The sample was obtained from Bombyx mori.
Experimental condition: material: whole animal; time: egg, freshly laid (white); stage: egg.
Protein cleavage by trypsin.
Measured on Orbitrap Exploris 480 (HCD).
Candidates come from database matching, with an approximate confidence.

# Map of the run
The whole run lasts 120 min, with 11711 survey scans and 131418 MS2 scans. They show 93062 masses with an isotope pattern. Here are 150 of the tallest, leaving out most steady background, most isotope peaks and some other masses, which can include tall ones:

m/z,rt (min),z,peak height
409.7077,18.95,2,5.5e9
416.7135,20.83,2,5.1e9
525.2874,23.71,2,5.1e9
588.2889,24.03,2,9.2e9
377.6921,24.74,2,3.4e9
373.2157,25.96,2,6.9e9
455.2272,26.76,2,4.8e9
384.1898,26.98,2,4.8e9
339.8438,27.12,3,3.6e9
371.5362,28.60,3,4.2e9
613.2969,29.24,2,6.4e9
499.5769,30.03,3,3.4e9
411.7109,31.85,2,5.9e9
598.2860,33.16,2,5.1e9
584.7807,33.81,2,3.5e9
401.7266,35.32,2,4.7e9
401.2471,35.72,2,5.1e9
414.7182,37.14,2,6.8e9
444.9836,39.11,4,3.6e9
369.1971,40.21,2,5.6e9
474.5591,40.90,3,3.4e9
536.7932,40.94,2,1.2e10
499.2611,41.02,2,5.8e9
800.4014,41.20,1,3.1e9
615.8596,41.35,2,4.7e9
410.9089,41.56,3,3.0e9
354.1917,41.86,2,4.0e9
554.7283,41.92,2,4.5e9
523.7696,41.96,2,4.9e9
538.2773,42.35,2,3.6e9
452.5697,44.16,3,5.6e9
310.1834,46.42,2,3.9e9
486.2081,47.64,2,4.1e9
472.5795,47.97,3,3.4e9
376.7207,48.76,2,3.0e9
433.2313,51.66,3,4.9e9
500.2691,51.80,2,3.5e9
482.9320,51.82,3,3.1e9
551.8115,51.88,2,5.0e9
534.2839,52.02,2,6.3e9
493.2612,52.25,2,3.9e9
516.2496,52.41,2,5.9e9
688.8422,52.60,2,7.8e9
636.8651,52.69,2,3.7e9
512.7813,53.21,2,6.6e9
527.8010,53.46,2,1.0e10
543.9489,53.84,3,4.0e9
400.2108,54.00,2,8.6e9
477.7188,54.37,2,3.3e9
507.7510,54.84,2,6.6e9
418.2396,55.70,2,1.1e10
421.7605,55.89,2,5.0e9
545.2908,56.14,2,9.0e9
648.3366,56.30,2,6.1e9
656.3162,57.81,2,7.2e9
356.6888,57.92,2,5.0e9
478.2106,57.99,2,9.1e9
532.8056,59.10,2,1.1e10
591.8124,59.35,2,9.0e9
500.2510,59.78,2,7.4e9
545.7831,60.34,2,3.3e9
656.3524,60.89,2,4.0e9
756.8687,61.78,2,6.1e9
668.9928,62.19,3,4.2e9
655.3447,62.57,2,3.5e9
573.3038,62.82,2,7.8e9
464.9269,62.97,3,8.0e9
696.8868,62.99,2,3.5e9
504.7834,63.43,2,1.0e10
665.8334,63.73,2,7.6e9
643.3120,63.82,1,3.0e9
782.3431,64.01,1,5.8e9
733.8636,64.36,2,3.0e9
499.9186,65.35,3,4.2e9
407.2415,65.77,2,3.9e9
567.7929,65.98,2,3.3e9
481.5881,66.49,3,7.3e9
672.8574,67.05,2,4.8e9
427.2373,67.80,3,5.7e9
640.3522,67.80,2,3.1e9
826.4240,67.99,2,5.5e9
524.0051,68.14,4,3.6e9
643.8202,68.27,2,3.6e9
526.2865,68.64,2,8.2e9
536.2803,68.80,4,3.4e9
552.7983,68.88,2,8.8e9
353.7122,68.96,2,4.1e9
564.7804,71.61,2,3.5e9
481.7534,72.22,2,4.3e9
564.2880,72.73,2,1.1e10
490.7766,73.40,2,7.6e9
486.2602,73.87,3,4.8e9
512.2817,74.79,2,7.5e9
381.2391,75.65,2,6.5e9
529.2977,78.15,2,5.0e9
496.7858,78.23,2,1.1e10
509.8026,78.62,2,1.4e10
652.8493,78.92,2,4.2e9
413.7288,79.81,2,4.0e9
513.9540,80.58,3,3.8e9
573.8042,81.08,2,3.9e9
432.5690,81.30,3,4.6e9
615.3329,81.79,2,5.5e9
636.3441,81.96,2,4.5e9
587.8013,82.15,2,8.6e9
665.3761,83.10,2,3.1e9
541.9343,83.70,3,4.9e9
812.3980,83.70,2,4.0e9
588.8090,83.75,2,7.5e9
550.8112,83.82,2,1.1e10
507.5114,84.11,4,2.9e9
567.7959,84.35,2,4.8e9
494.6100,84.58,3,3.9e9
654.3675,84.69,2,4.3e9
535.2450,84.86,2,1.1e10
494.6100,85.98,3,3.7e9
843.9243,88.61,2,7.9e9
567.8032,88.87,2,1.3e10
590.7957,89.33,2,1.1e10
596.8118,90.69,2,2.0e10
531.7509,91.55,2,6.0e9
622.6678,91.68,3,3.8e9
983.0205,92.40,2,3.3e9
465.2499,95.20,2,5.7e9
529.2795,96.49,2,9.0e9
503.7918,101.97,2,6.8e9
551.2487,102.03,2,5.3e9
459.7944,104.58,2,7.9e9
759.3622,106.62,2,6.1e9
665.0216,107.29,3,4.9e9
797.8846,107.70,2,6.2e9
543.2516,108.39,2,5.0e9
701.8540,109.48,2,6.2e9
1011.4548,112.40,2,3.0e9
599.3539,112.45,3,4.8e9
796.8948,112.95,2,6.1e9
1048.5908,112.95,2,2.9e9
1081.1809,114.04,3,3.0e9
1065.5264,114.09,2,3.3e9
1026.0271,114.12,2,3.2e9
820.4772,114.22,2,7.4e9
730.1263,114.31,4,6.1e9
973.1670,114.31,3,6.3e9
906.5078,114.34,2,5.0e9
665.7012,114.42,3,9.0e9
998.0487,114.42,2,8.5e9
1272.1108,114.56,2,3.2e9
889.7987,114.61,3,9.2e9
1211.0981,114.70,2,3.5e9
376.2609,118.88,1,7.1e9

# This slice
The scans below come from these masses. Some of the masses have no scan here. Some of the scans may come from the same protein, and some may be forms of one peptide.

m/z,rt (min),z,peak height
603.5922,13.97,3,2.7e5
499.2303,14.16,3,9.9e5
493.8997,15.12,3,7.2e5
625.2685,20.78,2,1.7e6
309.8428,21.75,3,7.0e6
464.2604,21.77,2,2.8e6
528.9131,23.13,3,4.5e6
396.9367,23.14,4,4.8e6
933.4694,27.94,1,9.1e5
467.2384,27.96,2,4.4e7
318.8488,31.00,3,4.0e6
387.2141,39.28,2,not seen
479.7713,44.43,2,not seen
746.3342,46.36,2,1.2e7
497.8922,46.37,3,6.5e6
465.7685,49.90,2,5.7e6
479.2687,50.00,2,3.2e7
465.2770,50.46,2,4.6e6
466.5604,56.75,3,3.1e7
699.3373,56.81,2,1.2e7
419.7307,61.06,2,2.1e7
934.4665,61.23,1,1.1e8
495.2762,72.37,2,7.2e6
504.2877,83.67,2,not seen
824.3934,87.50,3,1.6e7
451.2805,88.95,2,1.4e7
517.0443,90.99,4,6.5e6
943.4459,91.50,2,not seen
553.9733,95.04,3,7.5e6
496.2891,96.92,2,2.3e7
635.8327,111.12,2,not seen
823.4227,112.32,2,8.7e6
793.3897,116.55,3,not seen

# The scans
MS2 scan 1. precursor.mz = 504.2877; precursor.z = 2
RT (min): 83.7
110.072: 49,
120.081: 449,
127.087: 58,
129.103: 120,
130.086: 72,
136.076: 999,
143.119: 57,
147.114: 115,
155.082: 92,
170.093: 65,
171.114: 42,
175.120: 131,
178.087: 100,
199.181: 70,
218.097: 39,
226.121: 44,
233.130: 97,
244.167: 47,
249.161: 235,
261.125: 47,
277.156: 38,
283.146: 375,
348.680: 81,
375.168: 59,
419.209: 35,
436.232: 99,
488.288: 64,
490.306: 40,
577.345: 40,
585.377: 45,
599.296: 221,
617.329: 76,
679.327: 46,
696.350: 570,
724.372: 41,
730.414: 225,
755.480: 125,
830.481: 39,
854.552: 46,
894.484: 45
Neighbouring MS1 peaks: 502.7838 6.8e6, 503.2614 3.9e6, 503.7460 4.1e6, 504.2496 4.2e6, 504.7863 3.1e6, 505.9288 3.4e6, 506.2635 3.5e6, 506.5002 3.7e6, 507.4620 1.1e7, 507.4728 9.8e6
Putative IDs: {"LGLM[Oxidation]SPFVK": 0.99}
Source protein: Dihydrolipoyllysine-residue succinyltransferase component of 2-oxoglutarate dehydrogenase complex, mitochondrial (A0A8R2R8L7)
Fragment annotation:
ion	m/z
y1	147.114
y4	490.306
y5	577.345
y6	724.372
y8	894.484
b2	171.114
y1-H2O	129.103
y1-NH3	130.086
y8-CH4SO	830.481
a2	143.119
imm. F	120.081

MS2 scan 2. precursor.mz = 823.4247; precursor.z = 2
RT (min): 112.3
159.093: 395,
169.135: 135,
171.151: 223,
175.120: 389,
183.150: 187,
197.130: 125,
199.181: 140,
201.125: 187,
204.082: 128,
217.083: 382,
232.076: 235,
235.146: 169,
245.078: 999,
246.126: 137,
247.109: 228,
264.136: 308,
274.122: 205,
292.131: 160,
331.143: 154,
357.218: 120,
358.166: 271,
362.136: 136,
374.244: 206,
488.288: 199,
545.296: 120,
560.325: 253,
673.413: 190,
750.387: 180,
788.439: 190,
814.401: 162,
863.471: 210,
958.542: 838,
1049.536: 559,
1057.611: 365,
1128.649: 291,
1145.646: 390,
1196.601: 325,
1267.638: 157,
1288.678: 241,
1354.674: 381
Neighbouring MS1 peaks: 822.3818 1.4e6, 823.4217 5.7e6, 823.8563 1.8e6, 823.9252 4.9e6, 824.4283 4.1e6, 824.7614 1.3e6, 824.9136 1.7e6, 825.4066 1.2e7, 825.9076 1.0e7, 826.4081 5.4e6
Putative IDs: {"DEIC[Carbamidomethyl]AVGLDLWQVK": 0.99}
Source protein: Calreticulin (crt, Q7Z1E6)
Fragment annotation:
ion	m/z
y3	374.244
y4	560.325
y5	673.413
y6	788.439
y8	958.542
y9	1057.611
y10	1128.649
y11	1288.678
b2	245.078
b3	358.166
y3-NH3	357.218
a2	217.083
int. C[Carbamidomethyl]A-CO	204.082
int. C[Carbamidomethyl]A	232.076
int. IC[Carbamidomethyl]	274.122
imm. W	159.093

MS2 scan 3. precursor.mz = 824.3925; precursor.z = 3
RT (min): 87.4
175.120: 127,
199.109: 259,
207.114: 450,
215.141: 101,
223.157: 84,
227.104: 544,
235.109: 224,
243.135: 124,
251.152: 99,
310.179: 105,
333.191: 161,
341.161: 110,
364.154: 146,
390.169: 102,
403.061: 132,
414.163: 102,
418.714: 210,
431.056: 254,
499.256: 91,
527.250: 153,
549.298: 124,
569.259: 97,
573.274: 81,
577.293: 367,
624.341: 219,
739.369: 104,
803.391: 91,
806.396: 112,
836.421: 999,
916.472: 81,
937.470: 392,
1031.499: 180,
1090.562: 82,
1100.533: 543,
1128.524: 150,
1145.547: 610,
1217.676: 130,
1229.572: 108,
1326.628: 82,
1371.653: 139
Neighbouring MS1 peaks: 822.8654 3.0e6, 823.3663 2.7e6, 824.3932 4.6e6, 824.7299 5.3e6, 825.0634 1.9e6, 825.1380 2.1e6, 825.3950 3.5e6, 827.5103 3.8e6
Putative IDs: {"GPWVHPEIDNPEYTPDSNLYK": 0.99}
Source protein: Calreticulin (crt, Q7Z1E6)
Fragment annotation:
ion	m/z
y2	310.179
y5	624.341
y6	739.369
y7	836.421
y7++	418.714
y8	937.470
y9	1100.533
y10	1229.572
y11	1326.628
b3	341.161
b5	577.293
b7	803.391
b8	916.472
b9	1031.499
b10	1145.547
b10++	573.274
b12	1371.653
b10-NH3	1128.524
a5	549.298
int. TP	199.109
int. EI-CO	215.141
int. PE	227.104
int. EI	243.135
int. PEY	390.169
int. PDSN	414.163
int. PDSNL	527.250
int. PEIDN	569.259

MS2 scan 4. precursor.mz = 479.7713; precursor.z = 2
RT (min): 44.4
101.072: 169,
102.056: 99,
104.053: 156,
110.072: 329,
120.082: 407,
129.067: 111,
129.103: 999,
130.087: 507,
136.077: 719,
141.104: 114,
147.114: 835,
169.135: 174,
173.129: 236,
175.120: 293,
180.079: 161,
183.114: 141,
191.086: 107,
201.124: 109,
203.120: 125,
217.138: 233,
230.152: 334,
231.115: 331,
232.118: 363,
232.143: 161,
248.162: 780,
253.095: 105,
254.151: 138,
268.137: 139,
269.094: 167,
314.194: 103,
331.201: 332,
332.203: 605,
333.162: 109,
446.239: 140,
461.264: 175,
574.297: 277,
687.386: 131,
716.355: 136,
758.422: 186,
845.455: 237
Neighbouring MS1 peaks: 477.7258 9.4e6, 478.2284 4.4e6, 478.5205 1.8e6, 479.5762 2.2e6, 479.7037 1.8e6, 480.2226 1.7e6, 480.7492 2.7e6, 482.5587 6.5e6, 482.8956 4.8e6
Putative IDs: {"LSALQAEAR": 0.99}
Source protein: Dynactin subunit 1 (A0A8R2M9S2)
Fragment annotation:
ion	m/z
y1	175.120
y4	446.239
y5	574.297
y6	687.386
y7	758.422
y8	845.455
b2	201.124
b2-H2O	183.114
b3-H2O	254.151
a2	173.129
imm. Q	101.072
imm. E	102.056

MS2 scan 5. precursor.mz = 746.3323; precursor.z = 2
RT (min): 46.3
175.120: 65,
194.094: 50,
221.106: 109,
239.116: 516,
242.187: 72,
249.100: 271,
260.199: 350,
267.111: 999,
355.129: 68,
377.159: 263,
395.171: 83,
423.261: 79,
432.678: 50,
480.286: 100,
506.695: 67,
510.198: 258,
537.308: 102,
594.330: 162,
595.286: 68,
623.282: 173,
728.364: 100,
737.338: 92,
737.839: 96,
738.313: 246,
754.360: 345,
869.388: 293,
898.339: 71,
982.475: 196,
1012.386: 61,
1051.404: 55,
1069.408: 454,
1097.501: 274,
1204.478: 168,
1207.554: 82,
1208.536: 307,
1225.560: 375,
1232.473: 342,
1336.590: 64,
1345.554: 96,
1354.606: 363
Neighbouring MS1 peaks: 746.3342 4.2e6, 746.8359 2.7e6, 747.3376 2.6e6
Putative IDs: {"HEQDIDC[Carbamidomethyl]GGGYLK": 0.99}
Source protein: Calreticulin (crt, Q7Z1E6)
Fragment annotation:
ion	m/z
y2	260.199
y3	423.261
y4	480.286
y5	537.308
y6	594.330
y7	754.360
y8	869.388
y9	982.475
y10	1097.501
y11	1225.560
y12	1354.606
b2	267.111
b3	395.171
b4	510.198
b5	623.282
b6	738.313
b7	898.339
b9	1012.386
b9++	506.695
b10	1069.408
b11	1232.473
b12	1345.554
y2-H2O	242.187
y11-H2O	1207.554
y11-NH3	1208.536
y12-H2O	1336.590
b2-H2O	249.100
b3-H2O	377.159
b10-H2O	1051.404
a2	239.116
a5	595.286
a11	1204.478
prec-H2O++	737.338
prec-H2O++ M+1	737.839

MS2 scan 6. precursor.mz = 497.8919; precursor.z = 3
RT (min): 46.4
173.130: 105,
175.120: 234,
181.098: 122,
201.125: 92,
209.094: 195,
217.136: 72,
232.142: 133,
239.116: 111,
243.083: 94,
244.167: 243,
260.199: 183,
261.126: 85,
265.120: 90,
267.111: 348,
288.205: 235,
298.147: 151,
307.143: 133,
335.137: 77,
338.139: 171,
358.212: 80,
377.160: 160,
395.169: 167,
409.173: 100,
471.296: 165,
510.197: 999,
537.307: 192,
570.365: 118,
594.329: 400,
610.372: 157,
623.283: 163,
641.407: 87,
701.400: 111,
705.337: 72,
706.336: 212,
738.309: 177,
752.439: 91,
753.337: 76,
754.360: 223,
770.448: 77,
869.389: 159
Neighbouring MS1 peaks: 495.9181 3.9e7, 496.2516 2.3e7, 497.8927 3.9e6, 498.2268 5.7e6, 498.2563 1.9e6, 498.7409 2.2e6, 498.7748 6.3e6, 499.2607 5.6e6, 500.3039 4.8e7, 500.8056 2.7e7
Same neutral mass as scan 5, at another charge and at about the same time. The peaks in common include that scan's b4, b5, b6, y2, y5, y6, y7 and y8.
Putative IDs: {"HEQDIDC[Carbamidomethyl]GGGYLK": 0.99}
Source protein: Calreticulin (crt, Q7Z1E6)
Fragment annotation:
ion	m/z
y2	260.199
y5	537.307
y6	594.329
y7	754.360
y8	869.389
b2	267.111
b3	395.169
b4	510.197
b5	623.283
b6	738.309
b3-H2O	377.160
a2	239.116
int. GGGY	335.137

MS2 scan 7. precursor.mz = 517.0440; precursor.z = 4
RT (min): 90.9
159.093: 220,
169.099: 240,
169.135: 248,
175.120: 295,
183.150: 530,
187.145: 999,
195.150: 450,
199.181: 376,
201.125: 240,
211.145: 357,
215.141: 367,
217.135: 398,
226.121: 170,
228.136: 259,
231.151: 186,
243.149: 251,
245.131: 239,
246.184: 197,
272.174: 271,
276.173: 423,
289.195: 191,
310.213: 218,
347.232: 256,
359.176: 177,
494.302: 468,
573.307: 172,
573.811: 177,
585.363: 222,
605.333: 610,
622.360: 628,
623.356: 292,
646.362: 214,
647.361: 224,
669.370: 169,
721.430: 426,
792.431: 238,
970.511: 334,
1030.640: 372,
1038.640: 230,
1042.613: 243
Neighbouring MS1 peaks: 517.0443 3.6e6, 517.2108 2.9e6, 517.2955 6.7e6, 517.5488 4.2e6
Putative IDs: {"FKPFSNEGKPLVVQFTVK": 0.90}
Source protein: Calreticulin (crt, Q7Z1E6)
Fragment annotation:
ion	m/z
y2	246.184
y3	347.232
y4	494.302
y5	622.360
y6	721.430
y9	1030.640
b2	276.173
y5-NH3	605.333
int. PLV	310.213

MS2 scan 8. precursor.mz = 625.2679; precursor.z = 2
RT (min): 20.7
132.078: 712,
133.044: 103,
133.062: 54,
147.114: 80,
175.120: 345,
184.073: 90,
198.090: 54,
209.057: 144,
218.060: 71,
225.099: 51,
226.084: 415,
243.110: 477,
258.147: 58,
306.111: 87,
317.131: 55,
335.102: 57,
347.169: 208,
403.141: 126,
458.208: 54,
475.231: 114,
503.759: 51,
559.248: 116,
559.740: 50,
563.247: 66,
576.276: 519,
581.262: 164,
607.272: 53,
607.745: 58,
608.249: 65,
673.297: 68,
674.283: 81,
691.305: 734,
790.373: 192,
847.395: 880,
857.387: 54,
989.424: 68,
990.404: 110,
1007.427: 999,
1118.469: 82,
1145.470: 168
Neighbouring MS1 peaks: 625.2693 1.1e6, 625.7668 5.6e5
Putative IDs: {"NQC[Carbamidomethyl]GVDTQGDR": 0.99}
Source protein: CLIP domain-containing serine protease (A0A8R2DLP9)
Fragment annotation:
ion	m/z
y1	175.120
y3	347.169
y4	475.231
y5	576.276
y6	691.305
y7	790.373
y8	847.395
y9	1007.427
b2	243.110
b3	403.141
y5-NH3	559.248
y6-H2O	673.297
y6-NH3	674.283
y9-H2O	989.424
y9-NH3	990.404
y10-NH3	1118.469
b2-H2O	225.099
b2-NH3	226.084
int. C[Carbamidomethyl]G	218.060
int. C[Carbamidomethyl]GV	317.131
imm. C(cam)	133.044

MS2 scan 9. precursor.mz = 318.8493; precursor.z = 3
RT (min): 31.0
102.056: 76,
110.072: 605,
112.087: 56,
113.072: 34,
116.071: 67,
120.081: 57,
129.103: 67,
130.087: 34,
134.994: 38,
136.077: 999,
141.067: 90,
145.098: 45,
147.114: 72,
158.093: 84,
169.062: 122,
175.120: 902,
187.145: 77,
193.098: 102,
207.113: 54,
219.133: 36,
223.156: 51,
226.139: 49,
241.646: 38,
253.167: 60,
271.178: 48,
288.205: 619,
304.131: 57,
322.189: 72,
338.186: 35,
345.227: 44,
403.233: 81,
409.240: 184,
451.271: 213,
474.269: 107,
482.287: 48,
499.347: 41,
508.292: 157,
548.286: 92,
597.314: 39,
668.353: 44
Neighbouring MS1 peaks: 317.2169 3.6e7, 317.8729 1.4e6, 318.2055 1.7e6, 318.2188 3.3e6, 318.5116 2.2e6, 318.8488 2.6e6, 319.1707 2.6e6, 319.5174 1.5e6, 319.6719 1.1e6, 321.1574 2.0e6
Putative IDs: {"HLRPEFR": 0.85}
Source protein: Uncharacterized protein (A0A8R2M185)
Fragment annotation:
ion	m/z
y1	175.120
y2	322.189
y4	548.286
y6++	409.240
y1-NH3	158.093
a2	223.156
imm. E	102.056
imm. H	110.072
imm. R-NH3	112.087
imm. F	120.081

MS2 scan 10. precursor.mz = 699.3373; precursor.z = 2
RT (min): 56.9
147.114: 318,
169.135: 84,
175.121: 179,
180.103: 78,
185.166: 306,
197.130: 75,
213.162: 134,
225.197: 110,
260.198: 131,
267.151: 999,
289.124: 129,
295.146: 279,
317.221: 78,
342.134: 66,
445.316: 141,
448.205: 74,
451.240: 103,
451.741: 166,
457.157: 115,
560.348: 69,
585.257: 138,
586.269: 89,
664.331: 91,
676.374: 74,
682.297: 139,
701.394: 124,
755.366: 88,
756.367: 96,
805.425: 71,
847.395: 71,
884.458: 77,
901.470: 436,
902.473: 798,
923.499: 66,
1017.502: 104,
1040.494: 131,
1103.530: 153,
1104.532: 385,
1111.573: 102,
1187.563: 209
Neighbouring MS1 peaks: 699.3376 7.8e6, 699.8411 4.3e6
Putative IDs: {"FFSDPEDDKGLK": 0.99}
Source protein: Calreticulin (crt, Q7Z1E6)
Fragment annotation:
ion	m/z
y1	147.114
y2	260.198
y3	317.221
y4	445.316
y5	560.348
y8	901.470
y8++	451.240
y10	1103.530
b2	295.146
a2	267.151
int. DPE	342.134
int. DPED	457.157
int. PEDDK	585.257

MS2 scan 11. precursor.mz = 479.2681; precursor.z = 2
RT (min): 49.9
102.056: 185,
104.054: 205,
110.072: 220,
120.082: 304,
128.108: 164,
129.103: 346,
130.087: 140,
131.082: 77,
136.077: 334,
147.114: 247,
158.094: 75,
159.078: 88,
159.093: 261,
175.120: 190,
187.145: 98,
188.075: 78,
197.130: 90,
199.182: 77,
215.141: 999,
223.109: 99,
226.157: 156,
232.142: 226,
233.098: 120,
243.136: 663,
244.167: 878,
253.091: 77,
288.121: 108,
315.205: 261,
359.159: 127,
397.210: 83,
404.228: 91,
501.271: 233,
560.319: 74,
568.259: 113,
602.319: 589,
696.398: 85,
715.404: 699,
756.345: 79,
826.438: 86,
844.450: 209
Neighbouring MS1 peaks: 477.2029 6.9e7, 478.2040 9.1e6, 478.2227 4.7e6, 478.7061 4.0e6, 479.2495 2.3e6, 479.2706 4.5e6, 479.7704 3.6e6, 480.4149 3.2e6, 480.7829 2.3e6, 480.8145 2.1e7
Putative IDs: {"LEITGEAPK": 0.99}
Source protein: Dihydrolipoyllysine-residue succinyltransferase component of 2-oxoglutarate dehydrogenase complex, mitochondrial (A0A8R2R8L7)
Fragment annotation:
ion	m/z
y1	147.114
y2	244.167
y3	315.205
y5	501.271
y6	602.319
y7	715.404
y8	844.450
b2	243.136
y1-H2O	129.103
y1-NH3	130.087
y2-H2O	226.157
y8-H2O	826.438
a2	215.141
int. TG-CO	131.082
int. TG	159.078
int. TGE	288.121
int. TGEA	359.159
imm. E	102.056

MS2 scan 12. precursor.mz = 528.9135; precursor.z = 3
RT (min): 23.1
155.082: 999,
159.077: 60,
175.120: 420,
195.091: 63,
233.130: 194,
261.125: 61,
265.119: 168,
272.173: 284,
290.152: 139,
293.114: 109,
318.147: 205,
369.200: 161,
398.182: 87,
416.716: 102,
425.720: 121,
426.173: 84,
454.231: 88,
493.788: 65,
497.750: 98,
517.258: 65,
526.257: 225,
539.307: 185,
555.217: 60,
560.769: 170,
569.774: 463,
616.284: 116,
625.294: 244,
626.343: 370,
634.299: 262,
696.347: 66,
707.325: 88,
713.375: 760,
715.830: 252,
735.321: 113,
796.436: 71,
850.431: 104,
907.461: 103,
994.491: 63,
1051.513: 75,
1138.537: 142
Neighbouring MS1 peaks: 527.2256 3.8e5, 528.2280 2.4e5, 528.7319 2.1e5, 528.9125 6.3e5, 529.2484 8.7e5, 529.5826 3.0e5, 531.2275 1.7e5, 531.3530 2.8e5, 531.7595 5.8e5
Putative IDs: {"GPYESGSGHSSGLGHR": 0.99}
Source protein: Hornerin (HRNR, Q86YZ3, Homo sapiens), a common contaminant
Fragment annotation:
ion	m/z
y1	175.120
y3	369.200
y5	539.307
y6	626.343
y7	713.375
y8	850.431
y8++	425.720
y9	907.461
y9++	454.231
y10	994.491
y10++	497.750
y11	1051.513
y11++	526.257
y12	1138.537
y12++	569.774
y13++	634.299
y14++	715.830
b2	155.082
b3	318.147
y4-NH3++	233.130
y7-NH3	696.347
y8-H2O++	416.716
y11-H2O++	517.258
y12-H2O++	560.769
y13-H2O++	625.294
y14-NH3++	707.325
a3	290.152
int. GH	195.091
int. PY	261.125
int. YE-CO	265.119
int. YE	293.114

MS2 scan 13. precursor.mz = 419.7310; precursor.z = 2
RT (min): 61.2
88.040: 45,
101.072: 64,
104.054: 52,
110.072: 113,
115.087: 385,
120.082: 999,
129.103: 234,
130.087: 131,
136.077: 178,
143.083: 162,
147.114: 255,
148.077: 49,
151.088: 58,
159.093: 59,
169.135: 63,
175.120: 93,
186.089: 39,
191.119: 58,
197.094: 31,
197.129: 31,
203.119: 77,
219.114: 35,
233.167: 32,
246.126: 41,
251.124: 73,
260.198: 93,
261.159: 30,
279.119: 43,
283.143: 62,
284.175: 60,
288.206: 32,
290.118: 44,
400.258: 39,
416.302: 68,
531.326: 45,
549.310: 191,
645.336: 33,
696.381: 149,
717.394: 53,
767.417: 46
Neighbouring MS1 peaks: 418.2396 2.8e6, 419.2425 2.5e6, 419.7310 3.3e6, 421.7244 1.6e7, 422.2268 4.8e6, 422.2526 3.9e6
Putative IDs: {"AAFMGTLK": 0.99}
Source protein: Ribosomal protein L3 (RpL3, Q5UAT8)
Fragment annotation:
ion	m/z
y1	147.114
y2	260.198
y5	549.310
y6	696.381
y7	767.417
b2	143.083
y1-H2O	129.103
y1-NH3	130.087
y4-H2O	400.258
a2	115.087
int. AF-CO	191.119
int. AF	219.114
int. FM-CO	251.124
int. FM	279.119
int. MGT	290.118
imm. M	104.054
imm. F	120.082

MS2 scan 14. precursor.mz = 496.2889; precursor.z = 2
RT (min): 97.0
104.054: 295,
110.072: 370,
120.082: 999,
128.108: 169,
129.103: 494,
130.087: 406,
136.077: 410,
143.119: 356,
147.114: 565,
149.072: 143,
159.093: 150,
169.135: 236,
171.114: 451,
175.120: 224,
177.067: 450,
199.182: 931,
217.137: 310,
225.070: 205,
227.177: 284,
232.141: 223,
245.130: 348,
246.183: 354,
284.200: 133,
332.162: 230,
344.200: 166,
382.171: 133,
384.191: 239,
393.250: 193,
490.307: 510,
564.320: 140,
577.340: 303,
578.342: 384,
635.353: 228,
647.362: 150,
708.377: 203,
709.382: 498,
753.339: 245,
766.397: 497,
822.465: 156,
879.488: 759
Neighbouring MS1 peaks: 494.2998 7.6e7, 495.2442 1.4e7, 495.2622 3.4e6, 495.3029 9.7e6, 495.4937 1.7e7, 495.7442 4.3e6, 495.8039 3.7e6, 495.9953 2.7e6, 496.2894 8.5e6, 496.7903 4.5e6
Against scan 1, this peptide measures about 16.00 Da lighter. Shared peaks include scan 1's b2, y1, y4 and y5. Shifted by that mass: scan 1's y6 to 708.377.
Putative IDs: {"LGLMSPFVK": 0.99}
Source protein: Dihydrolipoyllysine-residue succinyltransferase component of 2-oxoglutarate dehydrogenase complex, mitochondrial (A0A8R2R8L7)
Fragment annotation:
ion	m/z
y1	147.114
y2	246.183
y3	393.250
y4	490.307
y5	577.340
y6	708.377
b2	171.114
b3	284.200
y1-H2O	129.103
y1-NH3	130.087
a2	143.119
int. SPF	332.162
int. PFV	344.200
imm. M	104.054
imm. F	120.082

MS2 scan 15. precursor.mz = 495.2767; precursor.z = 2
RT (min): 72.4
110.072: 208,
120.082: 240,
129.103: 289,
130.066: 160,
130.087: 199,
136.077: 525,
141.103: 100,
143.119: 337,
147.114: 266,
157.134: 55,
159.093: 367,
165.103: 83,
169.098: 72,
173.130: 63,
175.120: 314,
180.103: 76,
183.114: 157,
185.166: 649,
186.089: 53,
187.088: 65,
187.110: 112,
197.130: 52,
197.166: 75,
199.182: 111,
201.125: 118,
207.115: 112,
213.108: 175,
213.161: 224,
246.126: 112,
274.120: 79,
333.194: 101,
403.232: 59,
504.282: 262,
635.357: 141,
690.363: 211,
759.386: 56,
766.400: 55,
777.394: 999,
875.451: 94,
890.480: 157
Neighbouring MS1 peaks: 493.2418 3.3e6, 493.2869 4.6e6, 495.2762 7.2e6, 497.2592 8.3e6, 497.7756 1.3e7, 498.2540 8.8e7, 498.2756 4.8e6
Putative IDs: {"VLSWTVER": 0.99}
Source protein: Dynactin subunit 1 (A0A8R2M9S2)
Fragment annotation:
ion	m/z
y1	175.120
y3	403.232
y4	504.282
y5	690.363
y6	777.394
y7	890.480
b2	213.161
y6-H2O	759.386
a2	185.166
int. LS-CO	173.130
int. LS-H2O	183.114
int. LS	201.125
int. SW-CO	246.126
int. SW	274.120
imm. W	159.093

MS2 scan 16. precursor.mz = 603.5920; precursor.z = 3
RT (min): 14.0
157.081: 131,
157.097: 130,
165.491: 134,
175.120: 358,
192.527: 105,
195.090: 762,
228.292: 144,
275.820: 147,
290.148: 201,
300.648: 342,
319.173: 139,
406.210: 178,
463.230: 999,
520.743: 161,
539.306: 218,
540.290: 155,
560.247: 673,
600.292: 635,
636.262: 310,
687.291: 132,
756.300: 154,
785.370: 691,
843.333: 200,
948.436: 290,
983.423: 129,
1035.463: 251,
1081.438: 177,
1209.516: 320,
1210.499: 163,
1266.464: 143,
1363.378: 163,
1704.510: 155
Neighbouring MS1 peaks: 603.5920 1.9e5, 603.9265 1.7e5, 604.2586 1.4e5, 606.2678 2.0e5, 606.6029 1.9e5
Putative IDs: {"HGSSSGSSSSYGQHGSGSR": 0.99}
Source protein: Hornerin (HRNR, Q86YZ3, Homo sapiens), a common contaminant
Fragment annotation:
ion	m/z
y1	175.120
y3	319.173
y4	406.210
y5	463.230
y6	600.292
y6++	300.648
y8	785.370
y9	948.436
y10	1035.463
y12	1209.516
b2	195.090
b12	1081.438
b9-H2O	756.300
b10-H2O	843.333

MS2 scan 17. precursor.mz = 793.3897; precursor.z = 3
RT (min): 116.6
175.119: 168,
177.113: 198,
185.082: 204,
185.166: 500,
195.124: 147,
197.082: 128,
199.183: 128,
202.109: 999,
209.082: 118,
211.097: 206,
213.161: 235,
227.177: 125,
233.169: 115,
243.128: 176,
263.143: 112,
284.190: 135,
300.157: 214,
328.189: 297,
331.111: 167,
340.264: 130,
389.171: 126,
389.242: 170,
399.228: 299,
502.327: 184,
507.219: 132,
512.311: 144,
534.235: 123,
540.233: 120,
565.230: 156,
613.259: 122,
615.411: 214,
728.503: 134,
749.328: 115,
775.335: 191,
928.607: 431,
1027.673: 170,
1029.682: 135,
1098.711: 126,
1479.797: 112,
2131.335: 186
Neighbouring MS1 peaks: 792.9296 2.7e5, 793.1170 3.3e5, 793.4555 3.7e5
Putative IDs: no reliable match

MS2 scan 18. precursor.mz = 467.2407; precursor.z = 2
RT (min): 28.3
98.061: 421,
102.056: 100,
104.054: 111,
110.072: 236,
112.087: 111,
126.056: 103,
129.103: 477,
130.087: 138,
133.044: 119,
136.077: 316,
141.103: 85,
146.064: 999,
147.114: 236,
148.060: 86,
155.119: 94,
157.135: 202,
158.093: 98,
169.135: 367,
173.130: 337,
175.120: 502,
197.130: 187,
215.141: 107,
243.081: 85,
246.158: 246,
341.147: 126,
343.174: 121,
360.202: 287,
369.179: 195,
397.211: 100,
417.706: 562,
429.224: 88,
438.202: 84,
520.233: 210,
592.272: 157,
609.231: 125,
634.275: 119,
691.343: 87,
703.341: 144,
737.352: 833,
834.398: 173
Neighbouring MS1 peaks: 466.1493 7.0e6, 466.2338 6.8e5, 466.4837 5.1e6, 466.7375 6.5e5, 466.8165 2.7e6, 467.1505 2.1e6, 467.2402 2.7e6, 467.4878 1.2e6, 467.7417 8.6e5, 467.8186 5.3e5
Putative IDs: {"VPPQDYSK": 0.95}
Source protein: Dihydrolipoyllysine-residue succinyltransferase component of 2-oxoglutarate dehydrogenase complex, mitochondrial (A0A8R2R8L7)
Fragment annotation:
ion	m/z
y1	147.114
y3	397.211
y6	737.352
y6++	369.179
y7	834.398
y7++	417.706
b2	197.130
y1-H2O	129.103
y1-NH3	130.087
a2	169.135
int. PQD	341.147
int. PPQD	438.202
imm. Y	136.077

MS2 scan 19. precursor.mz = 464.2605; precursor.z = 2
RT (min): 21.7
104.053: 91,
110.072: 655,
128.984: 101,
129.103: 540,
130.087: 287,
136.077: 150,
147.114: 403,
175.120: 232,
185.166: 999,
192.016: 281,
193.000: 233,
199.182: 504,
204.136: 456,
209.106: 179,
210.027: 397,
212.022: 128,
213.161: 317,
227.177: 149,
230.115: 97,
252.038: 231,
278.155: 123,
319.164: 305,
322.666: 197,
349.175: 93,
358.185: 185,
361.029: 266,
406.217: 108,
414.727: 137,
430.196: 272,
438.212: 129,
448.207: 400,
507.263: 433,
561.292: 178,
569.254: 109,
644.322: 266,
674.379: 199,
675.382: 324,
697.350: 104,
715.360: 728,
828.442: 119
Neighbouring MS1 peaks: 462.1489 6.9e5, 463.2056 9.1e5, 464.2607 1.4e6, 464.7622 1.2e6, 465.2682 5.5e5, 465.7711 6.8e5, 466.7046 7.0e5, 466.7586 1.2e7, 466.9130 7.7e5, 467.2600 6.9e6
Putative IDs: {"VIAHTQMK": 0.99}
Source protein: Ribosomal protein L3 (RpL3, Q5UAT8)
Fragment annotation:
ion	m/z
y1	147.114
y2	278.155
y3	406.217
y4	507.263
y5	644.322
y5++	322.666
y6	715.360
y6++	358.185
y7	828.442
y7++	414.727
b2	213.161
y1-H2O	129.103
y1-NH3	130.087
y6-H2O	697.350
y6-H2O++	349.175
a2	185.166
int. AH	209.106
int. TQ	230.115
int. AHTQ	438.212
imm. M	104.053
imm. H	110.072

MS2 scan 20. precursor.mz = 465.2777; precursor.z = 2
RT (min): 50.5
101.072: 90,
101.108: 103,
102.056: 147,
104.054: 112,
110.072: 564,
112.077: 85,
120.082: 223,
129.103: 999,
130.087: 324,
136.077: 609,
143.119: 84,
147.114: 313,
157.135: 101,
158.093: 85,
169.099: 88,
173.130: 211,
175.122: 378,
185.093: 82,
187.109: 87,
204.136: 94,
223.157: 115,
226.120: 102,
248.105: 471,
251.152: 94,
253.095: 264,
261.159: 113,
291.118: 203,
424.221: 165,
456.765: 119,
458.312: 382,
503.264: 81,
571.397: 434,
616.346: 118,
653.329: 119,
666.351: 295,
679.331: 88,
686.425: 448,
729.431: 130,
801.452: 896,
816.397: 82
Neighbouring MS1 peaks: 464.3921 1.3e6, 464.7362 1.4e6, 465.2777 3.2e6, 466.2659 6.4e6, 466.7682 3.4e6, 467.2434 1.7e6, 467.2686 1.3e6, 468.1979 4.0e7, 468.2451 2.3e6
Putative IDs: {"KDDIGLIR": 0.99}
Source protein: CLIP domain-containing serine protease (A0A8R2DLP9)
Fragment annotation:
ion	m/z
y1	175.122
y4	458.312
y5	571.397
y6	686.425
y7	801.452
y1-NH3	158.093
b2-H2O	226.120
a1	101.108
prec-NH3++	456.765

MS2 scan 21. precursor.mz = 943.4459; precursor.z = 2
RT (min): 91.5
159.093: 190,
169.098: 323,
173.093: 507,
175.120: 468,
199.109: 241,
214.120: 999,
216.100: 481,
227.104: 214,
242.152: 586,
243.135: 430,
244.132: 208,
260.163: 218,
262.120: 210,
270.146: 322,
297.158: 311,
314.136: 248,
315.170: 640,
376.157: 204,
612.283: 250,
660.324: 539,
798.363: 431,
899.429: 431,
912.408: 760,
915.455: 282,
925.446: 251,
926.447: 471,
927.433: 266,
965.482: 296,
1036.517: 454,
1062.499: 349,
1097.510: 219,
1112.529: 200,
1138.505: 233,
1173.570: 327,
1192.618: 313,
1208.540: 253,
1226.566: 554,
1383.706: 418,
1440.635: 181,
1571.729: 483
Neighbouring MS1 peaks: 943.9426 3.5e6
Putative IDs: {"AAATPDYVHWNPESSQI": 0.90}
Source protein: Tubulin gamma chain (A0A8R2AKW3)
Fragment annotation:
ion	m/z
y2	260.163
y6	660.324
y9	1097.510
y13	1571.729
b3	214.120
b4	315.170
b9	926.447
b10	1112.529
b11	1226.566
y2-H2O	242.152
y2-NH3	243.135
b4-H2O	297.158
int. AAT	244.132
int. ATP	270.146
int. TPD	314.136
int. PDYVH	612.283
int. PDYVHW	798.363
imm. W	159.093

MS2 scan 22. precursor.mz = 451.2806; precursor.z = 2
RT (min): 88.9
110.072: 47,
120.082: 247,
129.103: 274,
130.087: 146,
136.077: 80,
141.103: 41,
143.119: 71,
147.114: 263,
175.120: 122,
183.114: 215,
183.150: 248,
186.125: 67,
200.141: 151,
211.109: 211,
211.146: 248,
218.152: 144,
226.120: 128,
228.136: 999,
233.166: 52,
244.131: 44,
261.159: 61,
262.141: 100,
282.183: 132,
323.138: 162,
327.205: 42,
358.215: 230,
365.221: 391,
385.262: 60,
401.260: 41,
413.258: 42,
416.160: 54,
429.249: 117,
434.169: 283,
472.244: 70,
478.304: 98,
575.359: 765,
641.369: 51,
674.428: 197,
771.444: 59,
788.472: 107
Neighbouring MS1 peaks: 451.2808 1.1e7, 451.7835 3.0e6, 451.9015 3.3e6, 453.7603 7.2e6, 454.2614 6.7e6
Putative IDs: {"LNVPIFAK": 0.99}
Source protein: CLIP domain-containing serine protease (A0A8R2DLP9)
Fragment annotation:
ion	m/z
y1	147.114
y2	218.152
y3	365.221
y4	478.304
y5	575.359
y6	674.428
y7	788.472
b2	228.136
b3	327.205
y1-H2O	129.103
y1-NH3	130.087
y7-NH3	771.444
b2-NH3	211.109
a2	200.141
int. PI-CO	183.150
int. PI	211.146
int. IF-CO	233.166
int. IF	261.159
int. PIF	358.215
int. PIFA	429.249
imm. F	120.082

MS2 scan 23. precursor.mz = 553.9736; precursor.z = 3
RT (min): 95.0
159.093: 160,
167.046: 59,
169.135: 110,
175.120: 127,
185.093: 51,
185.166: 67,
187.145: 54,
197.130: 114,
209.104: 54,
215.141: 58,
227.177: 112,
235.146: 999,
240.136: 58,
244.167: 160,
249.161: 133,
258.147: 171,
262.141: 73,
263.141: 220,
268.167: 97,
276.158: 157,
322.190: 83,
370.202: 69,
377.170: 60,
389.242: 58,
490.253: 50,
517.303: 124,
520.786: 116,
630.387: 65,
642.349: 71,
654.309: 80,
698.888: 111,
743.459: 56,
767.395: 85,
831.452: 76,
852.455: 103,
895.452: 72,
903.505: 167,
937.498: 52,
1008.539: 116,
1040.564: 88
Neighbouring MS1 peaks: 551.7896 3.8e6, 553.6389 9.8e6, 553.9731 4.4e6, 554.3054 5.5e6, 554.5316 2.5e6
Putative IDs: {"YVLTAAHC[Carbamidomethyl]LIGAIEK selected as M+1": 0.99}
Source protein: CLIP domain-containing serine protease (A0A8R2DLP9)
Fragment annotation:
ion	m/z
y2	276.158
y3	389.242
y5	517.303
y6	630.387
y8	903.505
y9	1040.564
y9++	520.786
y12++	642.349
y13++	698.888
b2	263.141
y2-H2O	258.147
a2	235.146
int. LT-CO	187.145
int. LT-H2O	197.130
int. AH	209.104
int. LT	215.141
int. LI	227.177

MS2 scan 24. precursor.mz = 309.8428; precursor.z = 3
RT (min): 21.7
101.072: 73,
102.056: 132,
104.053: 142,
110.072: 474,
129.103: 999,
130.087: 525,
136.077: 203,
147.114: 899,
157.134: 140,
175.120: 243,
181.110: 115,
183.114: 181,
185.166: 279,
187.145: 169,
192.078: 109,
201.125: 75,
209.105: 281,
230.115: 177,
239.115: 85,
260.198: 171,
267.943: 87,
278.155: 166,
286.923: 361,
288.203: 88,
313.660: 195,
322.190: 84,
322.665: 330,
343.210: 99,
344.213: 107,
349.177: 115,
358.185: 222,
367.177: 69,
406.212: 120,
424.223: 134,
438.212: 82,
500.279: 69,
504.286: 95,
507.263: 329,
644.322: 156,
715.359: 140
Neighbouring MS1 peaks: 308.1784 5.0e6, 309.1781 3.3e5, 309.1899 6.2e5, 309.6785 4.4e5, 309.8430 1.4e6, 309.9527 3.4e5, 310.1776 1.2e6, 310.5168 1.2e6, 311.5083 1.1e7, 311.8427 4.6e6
The same neutral mass as scan 19, at another charge and at about the same time. The peaks in common include that scan's y1, y2, y3, y4, y5, y5++, y6 and y6++.
Putative IDs: {"VIAHTQMK": 0.99}
Source protein: Ribosomal protein L3 (RpL3, Q5UAT8)
Fragment annotation:
ion	m/z
y1	147.114
y2	278.155
y3	406.212
y4	507.263
y5	644.322
y5++	322.665
y6	715.359
y6++	358.185
y1-H2O	129.103
y1-NH3	130.087
y5-H2O++	313.660
y6-H2O++	349.177
a2	185.166
int. AH-CO	181.110
int. AH	209.105
int. TQ	230.115
int. HT	239.115
int. IAH	322.190
int. HTQ	367.177
int. AHTQ	438.212
imm. Q	101.072
imm. M	104.053
imm. H	110.072

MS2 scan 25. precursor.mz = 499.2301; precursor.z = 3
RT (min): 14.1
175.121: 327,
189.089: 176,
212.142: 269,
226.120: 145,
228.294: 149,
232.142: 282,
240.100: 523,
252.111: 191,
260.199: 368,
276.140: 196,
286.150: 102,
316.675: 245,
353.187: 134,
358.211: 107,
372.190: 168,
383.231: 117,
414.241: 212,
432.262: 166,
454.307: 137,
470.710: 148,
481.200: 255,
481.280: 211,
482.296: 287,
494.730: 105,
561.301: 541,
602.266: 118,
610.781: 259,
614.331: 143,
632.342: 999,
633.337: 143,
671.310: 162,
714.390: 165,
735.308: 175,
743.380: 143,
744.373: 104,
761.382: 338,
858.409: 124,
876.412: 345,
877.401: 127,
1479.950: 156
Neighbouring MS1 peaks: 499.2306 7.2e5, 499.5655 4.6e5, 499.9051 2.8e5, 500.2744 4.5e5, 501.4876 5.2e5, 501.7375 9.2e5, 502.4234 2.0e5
Putative IDs: {"M[Oxidation]KSEQDEAEREK": 0.99}
Source protein: Calreticulin (crt, Q7Z1E6)
Fragment annotation:
ion	m/z
y3	432.262
y4	561.301
y5	632.342
y5++	316.675
y6	761.382
y7	876.412
y10++	610.781
b2	276.140
b6	735.308
y3-H2O	414.241
y5-H2O	614.331
y6-H2O	743.380
y6-NH3	744.373
y6-H2O++	372.190
y7-H2O	858.409
b2-CH4SO	212.142
b5-H2O	602.266

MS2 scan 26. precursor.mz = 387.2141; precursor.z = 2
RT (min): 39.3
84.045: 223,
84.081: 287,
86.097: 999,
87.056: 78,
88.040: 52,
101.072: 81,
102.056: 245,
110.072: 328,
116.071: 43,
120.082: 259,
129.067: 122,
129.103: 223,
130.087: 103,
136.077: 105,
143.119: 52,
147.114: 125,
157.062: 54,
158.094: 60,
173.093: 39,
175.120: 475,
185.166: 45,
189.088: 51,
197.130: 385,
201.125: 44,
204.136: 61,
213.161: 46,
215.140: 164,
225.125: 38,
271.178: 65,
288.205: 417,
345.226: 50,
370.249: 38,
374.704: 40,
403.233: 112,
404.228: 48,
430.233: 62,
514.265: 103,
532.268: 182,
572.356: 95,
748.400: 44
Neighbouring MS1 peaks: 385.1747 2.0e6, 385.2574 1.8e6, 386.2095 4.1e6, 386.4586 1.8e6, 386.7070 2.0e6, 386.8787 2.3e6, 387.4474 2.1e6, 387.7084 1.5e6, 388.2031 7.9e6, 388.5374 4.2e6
Putative IDs: none found

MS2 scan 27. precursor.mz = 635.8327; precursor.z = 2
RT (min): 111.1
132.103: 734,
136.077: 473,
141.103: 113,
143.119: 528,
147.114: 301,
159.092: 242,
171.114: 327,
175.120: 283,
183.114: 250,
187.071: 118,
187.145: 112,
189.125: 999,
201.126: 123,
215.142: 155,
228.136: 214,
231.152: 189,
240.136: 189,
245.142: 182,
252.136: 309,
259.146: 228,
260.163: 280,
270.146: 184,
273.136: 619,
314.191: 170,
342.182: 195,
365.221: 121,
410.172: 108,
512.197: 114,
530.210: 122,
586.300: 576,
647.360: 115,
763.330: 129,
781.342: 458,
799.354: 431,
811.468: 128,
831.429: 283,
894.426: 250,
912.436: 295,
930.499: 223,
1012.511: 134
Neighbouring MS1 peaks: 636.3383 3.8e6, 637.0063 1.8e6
Putative IDs: {"EGVEDPATIVAGL": 0.99}
Source protein: Dihydrolipoyllysine-residue succinyltransferase component of 2-oxoglutarate dehydrogenase complex, mitochondrial (A0A8R2R8L7)
Fragment annotation:
ion	m/z
y1	132.103
y2	189.125
y3	260.163
b2	187.071
b5	530.210
b8	799.354
b9	912.436
y2-H2O	171.114
b5-H2O	512.197
b8-H2O	781.342
b9-H2O	894.426
int. VAG	228.136
int. PAT-H2O	252.136
int. PAT	270.146

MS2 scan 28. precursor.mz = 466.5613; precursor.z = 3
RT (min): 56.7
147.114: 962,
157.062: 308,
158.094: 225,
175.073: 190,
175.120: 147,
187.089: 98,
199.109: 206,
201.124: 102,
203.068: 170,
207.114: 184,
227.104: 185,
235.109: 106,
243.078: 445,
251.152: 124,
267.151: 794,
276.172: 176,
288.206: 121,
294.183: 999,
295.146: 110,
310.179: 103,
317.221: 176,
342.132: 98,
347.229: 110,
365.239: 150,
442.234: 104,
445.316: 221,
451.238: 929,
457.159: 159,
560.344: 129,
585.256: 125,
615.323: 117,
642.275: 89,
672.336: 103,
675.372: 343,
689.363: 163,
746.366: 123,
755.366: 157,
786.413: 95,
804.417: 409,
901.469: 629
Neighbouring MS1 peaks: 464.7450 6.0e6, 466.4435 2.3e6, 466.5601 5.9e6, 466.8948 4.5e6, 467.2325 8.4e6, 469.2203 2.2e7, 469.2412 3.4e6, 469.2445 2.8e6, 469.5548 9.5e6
Same neutral mass as scan 10, in a different charge state and at about the same time. The peaks in common include that scan's b2, y1, y3, y4, y5, y8 and y8++.
Putative IDs: {"FFSDPEDDKGLK": 0.99}
Source protein: Calreticulin (crt, Q7Z1E6)
Fragment annotation:
ion	m/z
y1	147.114
y3	317.221
y4	445.316
y5	560.344
y6	675.372
y7	804.417
y8	901.469
y8++	451.238
b2	295.146
y8-H2O++	442.234
a2	267.151
int. SD-CO	175.073
int. PE-CO	199.109
int. SD	203.068
int. FS-CO	207.114
int. PE	227.104
int. FS	235.109
int. DPE	342.132
int. DPED	457.159
int. PEDDK	585.256
int. PEDDKG	642.275

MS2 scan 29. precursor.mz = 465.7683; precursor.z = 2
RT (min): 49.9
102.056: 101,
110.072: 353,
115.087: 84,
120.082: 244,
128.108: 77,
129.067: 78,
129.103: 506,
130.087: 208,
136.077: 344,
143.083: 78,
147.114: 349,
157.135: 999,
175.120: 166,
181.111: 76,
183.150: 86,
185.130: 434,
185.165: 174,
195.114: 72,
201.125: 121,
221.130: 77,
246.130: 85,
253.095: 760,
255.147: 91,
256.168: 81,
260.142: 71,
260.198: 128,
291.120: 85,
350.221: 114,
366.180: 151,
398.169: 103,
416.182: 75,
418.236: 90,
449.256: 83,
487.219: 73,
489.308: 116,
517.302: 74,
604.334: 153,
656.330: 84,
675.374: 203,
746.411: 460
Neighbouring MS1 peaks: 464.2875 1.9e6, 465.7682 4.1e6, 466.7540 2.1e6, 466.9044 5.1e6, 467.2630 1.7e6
Putative IDs: {"ALAADASALK": 0.99}
Source protein: Dynactin subunit 1 (A0A8R2M9S2)
Fragment annotation:
ion	m/z
y1	147.114
y2	260.198
y5	489.308
y6	604.334
y7	675.374
y8	746.411
b2	185.130
b3	256.168
y1-H2O	129.103
y1-NH3	130.087
a2	157.135
int. AA-CO	115.087
int. AA	143.083

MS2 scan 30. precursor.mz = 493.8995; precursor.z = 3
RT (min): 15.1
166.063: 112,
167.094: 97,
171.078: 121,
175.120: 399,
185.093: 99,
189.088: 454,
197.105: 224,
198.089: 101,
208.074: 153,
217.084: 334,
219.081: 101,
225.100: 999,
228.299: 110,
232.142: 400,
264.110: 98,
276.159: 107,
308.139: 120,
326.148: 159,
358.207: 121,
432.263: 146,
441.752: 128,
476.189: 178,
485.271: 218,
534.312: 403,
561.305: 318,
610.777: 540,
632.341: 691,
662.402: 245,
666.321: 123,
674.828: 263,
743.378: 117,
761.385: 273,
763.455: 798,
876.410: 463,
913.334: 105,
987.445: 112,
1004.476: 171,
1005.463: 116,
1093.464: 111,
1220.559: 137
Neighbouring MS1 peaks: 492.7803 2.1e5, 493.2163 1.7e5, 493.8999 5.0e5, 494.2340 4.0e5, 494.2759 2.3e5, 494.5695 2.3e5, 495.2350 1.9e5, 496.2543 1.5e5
Against scan 25, this peptide measures about 15.99 Da lighter. Shared peaks include that scan's y3, y4, y5, y6, y7 and y10++.
Putative IDs: {"MKSEQDEAEREK": 0.99}
Source protein: Calreticulin (crt, Q7Z1E6)
Fragment annotation:
ion	m/z
y2	276.159
y3	432.263
y4	561.305
y5	632.341
y6	761.385
y7	876.410
y8	1004.476
y10	1220.559
y10++	610.777
y11++	674.828
y6-H2O	743.378
y8-NH3	987.445
y11-NH3++	666.321

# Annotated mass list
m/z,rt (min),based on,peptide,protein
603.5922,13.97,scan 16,HGSSSGSSSSYGQHGSGSR,"HRNR of Homo sapiens, a contaminant"
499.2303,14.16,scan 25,M[Oxidation]KSEQDEAEREK,crt
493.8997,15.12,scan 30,MKSEQDEAEREK,crt
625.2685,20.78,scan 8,NQC[Carbamidomethyl]GVDTQGDR,CLIP domain-containing serine protease (A0A8R2DLP9)
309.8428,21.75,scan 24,VIAHTQMK,RpL3
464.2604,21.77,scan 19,VIAHTQMK,RpL3
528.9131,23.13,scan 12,GPYESGSGHSSGLGHR,"HRNR of Homo sapiens, a contaminant"
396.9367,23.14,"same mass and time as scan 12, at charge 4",GPYESGSGHSSGLGHR,"HRNR of Homo sapiens, a contaminant"
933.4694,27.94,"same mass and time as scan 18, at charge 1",VPPQDYSK,"Dihydrolipoyllysine-residue succinyltransferase component of 2-oxoglutarate dehydrogenase complex, mitochondrial (A0A8R2R8L7)"
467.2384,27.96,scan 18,VPPQDYSK,"Dihydrolipoyllysine-residue succinyltransferase component of 2-oxoglutarate dehydrogenase complex, mitochondrial (A0A8R2R8L7)"
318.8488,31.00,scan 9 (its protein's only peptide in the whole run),HLRPEFR,Uncharacterized protein (A0A8R2M185) (rests on one peptide)
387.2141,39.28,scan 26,unknown,-
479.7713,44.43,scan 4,LSALQAEAR,Dynactin subunit 1 (A0A8R2M9S2)
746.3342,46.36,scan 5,HEQDIDC[Carbamidomethyl]GGGYLK,crt
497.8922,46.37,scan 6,HEQDIDC[Carbamidomethyl]GGGYLK,crt
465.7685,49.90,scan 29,ALAADASALK,Dynactin subunit 1 (A0A8R2M9S2)
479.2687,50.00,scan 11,LEITGEAPK,"Dihydrolipoyllysine-residue succinyltransferase component of 2-oxoglutarate dehydrogenase complex, mitochondrial (A0A8R2R8L7)"
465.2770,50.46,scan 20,KDDIGLIR,CLIP domain-containing serine protease (A0A8R2DLP9)
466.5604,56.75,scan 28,FFSDPEDDKGLK,crt
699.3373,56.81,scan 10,FFSDPEDDKGLK,crt
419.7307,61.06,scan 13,AAFMGTLK,RpL3
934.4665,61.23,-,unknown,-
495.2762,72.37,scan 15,VLSWTVER,Dynactin subunit 1 (A0A8R2M9S2)
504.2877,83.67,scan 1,LGLM[Oxidation]SPFVK,"Dihydrolipoyllysine-residue succinyltransferase component of 2-oxoglutarate dehydrogenase complex, mitochondrial (A0A8R2R8L7)"
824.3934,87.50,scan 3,GPWVHPEIDNPEYTPDSNLYK,crt
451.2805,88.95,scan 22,LNVPIFAK,CLIP domain-containing serine protease (A0A8R2DLP9)
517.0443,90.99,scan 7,FKPFSNEGKPLVVQFTVK,crt
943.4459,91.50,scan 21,AAATPDYVHWNPESSQI,Tubulin gamma chain (A0A8R2AKW3)
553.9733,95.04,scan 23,YVLTAAHC[Carbamidomethyl]LIGAIEK selected as M+1,CLIP domain-containing serine protease (A0A8R2DLP9)
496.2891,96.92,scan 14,LGLMSPFVK,"Dihydrolipoyllysine-residue succinyltransferase component of 2-oxoglutarate dehydrogenase complex, mitochondrial (A0A8R2R8L7)"
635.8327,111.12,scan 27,EGVEDPATIVAGL,"Dihydrolipoyllysine-residue succinyltransferase component of 2-oxoglutarate dehydrogenase complex, mitochondrial (A0A8R2R8L7)"
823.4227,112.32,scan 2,DEIC[Carbamidomethyl]AVGLDLWQVK,crt
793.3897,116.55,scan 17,unknown,-

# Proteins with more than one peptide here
- Scans 1, 11, 14, 18 and 27: 4 peptides of Dihydrolipoyllysine-residue succinyltransferase component of 2-oxoglutarate dehydrogenase complex, mitochondrial (A0A8R2R8L7). These scans cover residues 137-145, 221-228, 292-300 and 453-465 of its 465 residues.
- Scans 2, 3, 5, 6, 7, 10, 25, 28 and 30: 6 peptides of Calreticulin (crt, Q7Z1E6). These scans cover residues 56-67, 81-111, 287-307, 309-322 and 356-367 of its 398 residues.
- Scans 4, 15 and 29: 3 peptides of Dynactin subunit 1 (A0A8R2M9S2). These scans cover residues 780-789, 1127-1134 and 1227-1235 of its 1323 residues.
- Scans 8, 20, 22 and 23: 4 peptides of CLIP domain-containing serine protease (A0A8R2DLP9). These scans cover residues 116-126, 166-180, 232-239 and 288-295 of its 382 residues.
- Scans 12 and 16: 2 peptides of Hornerin (HRNR, Q86YZ3, Homo sapiens), a common contaminant. These scans cover residues 973-991 and 1038-1053 of its 2850 residues.
- Scans 13, 19 and 24: 2 peptides of Ribosomal protein L3 (RpL3, Q5UAT8). These scans cover residues 162-169 and 386-393 of its 413 residues.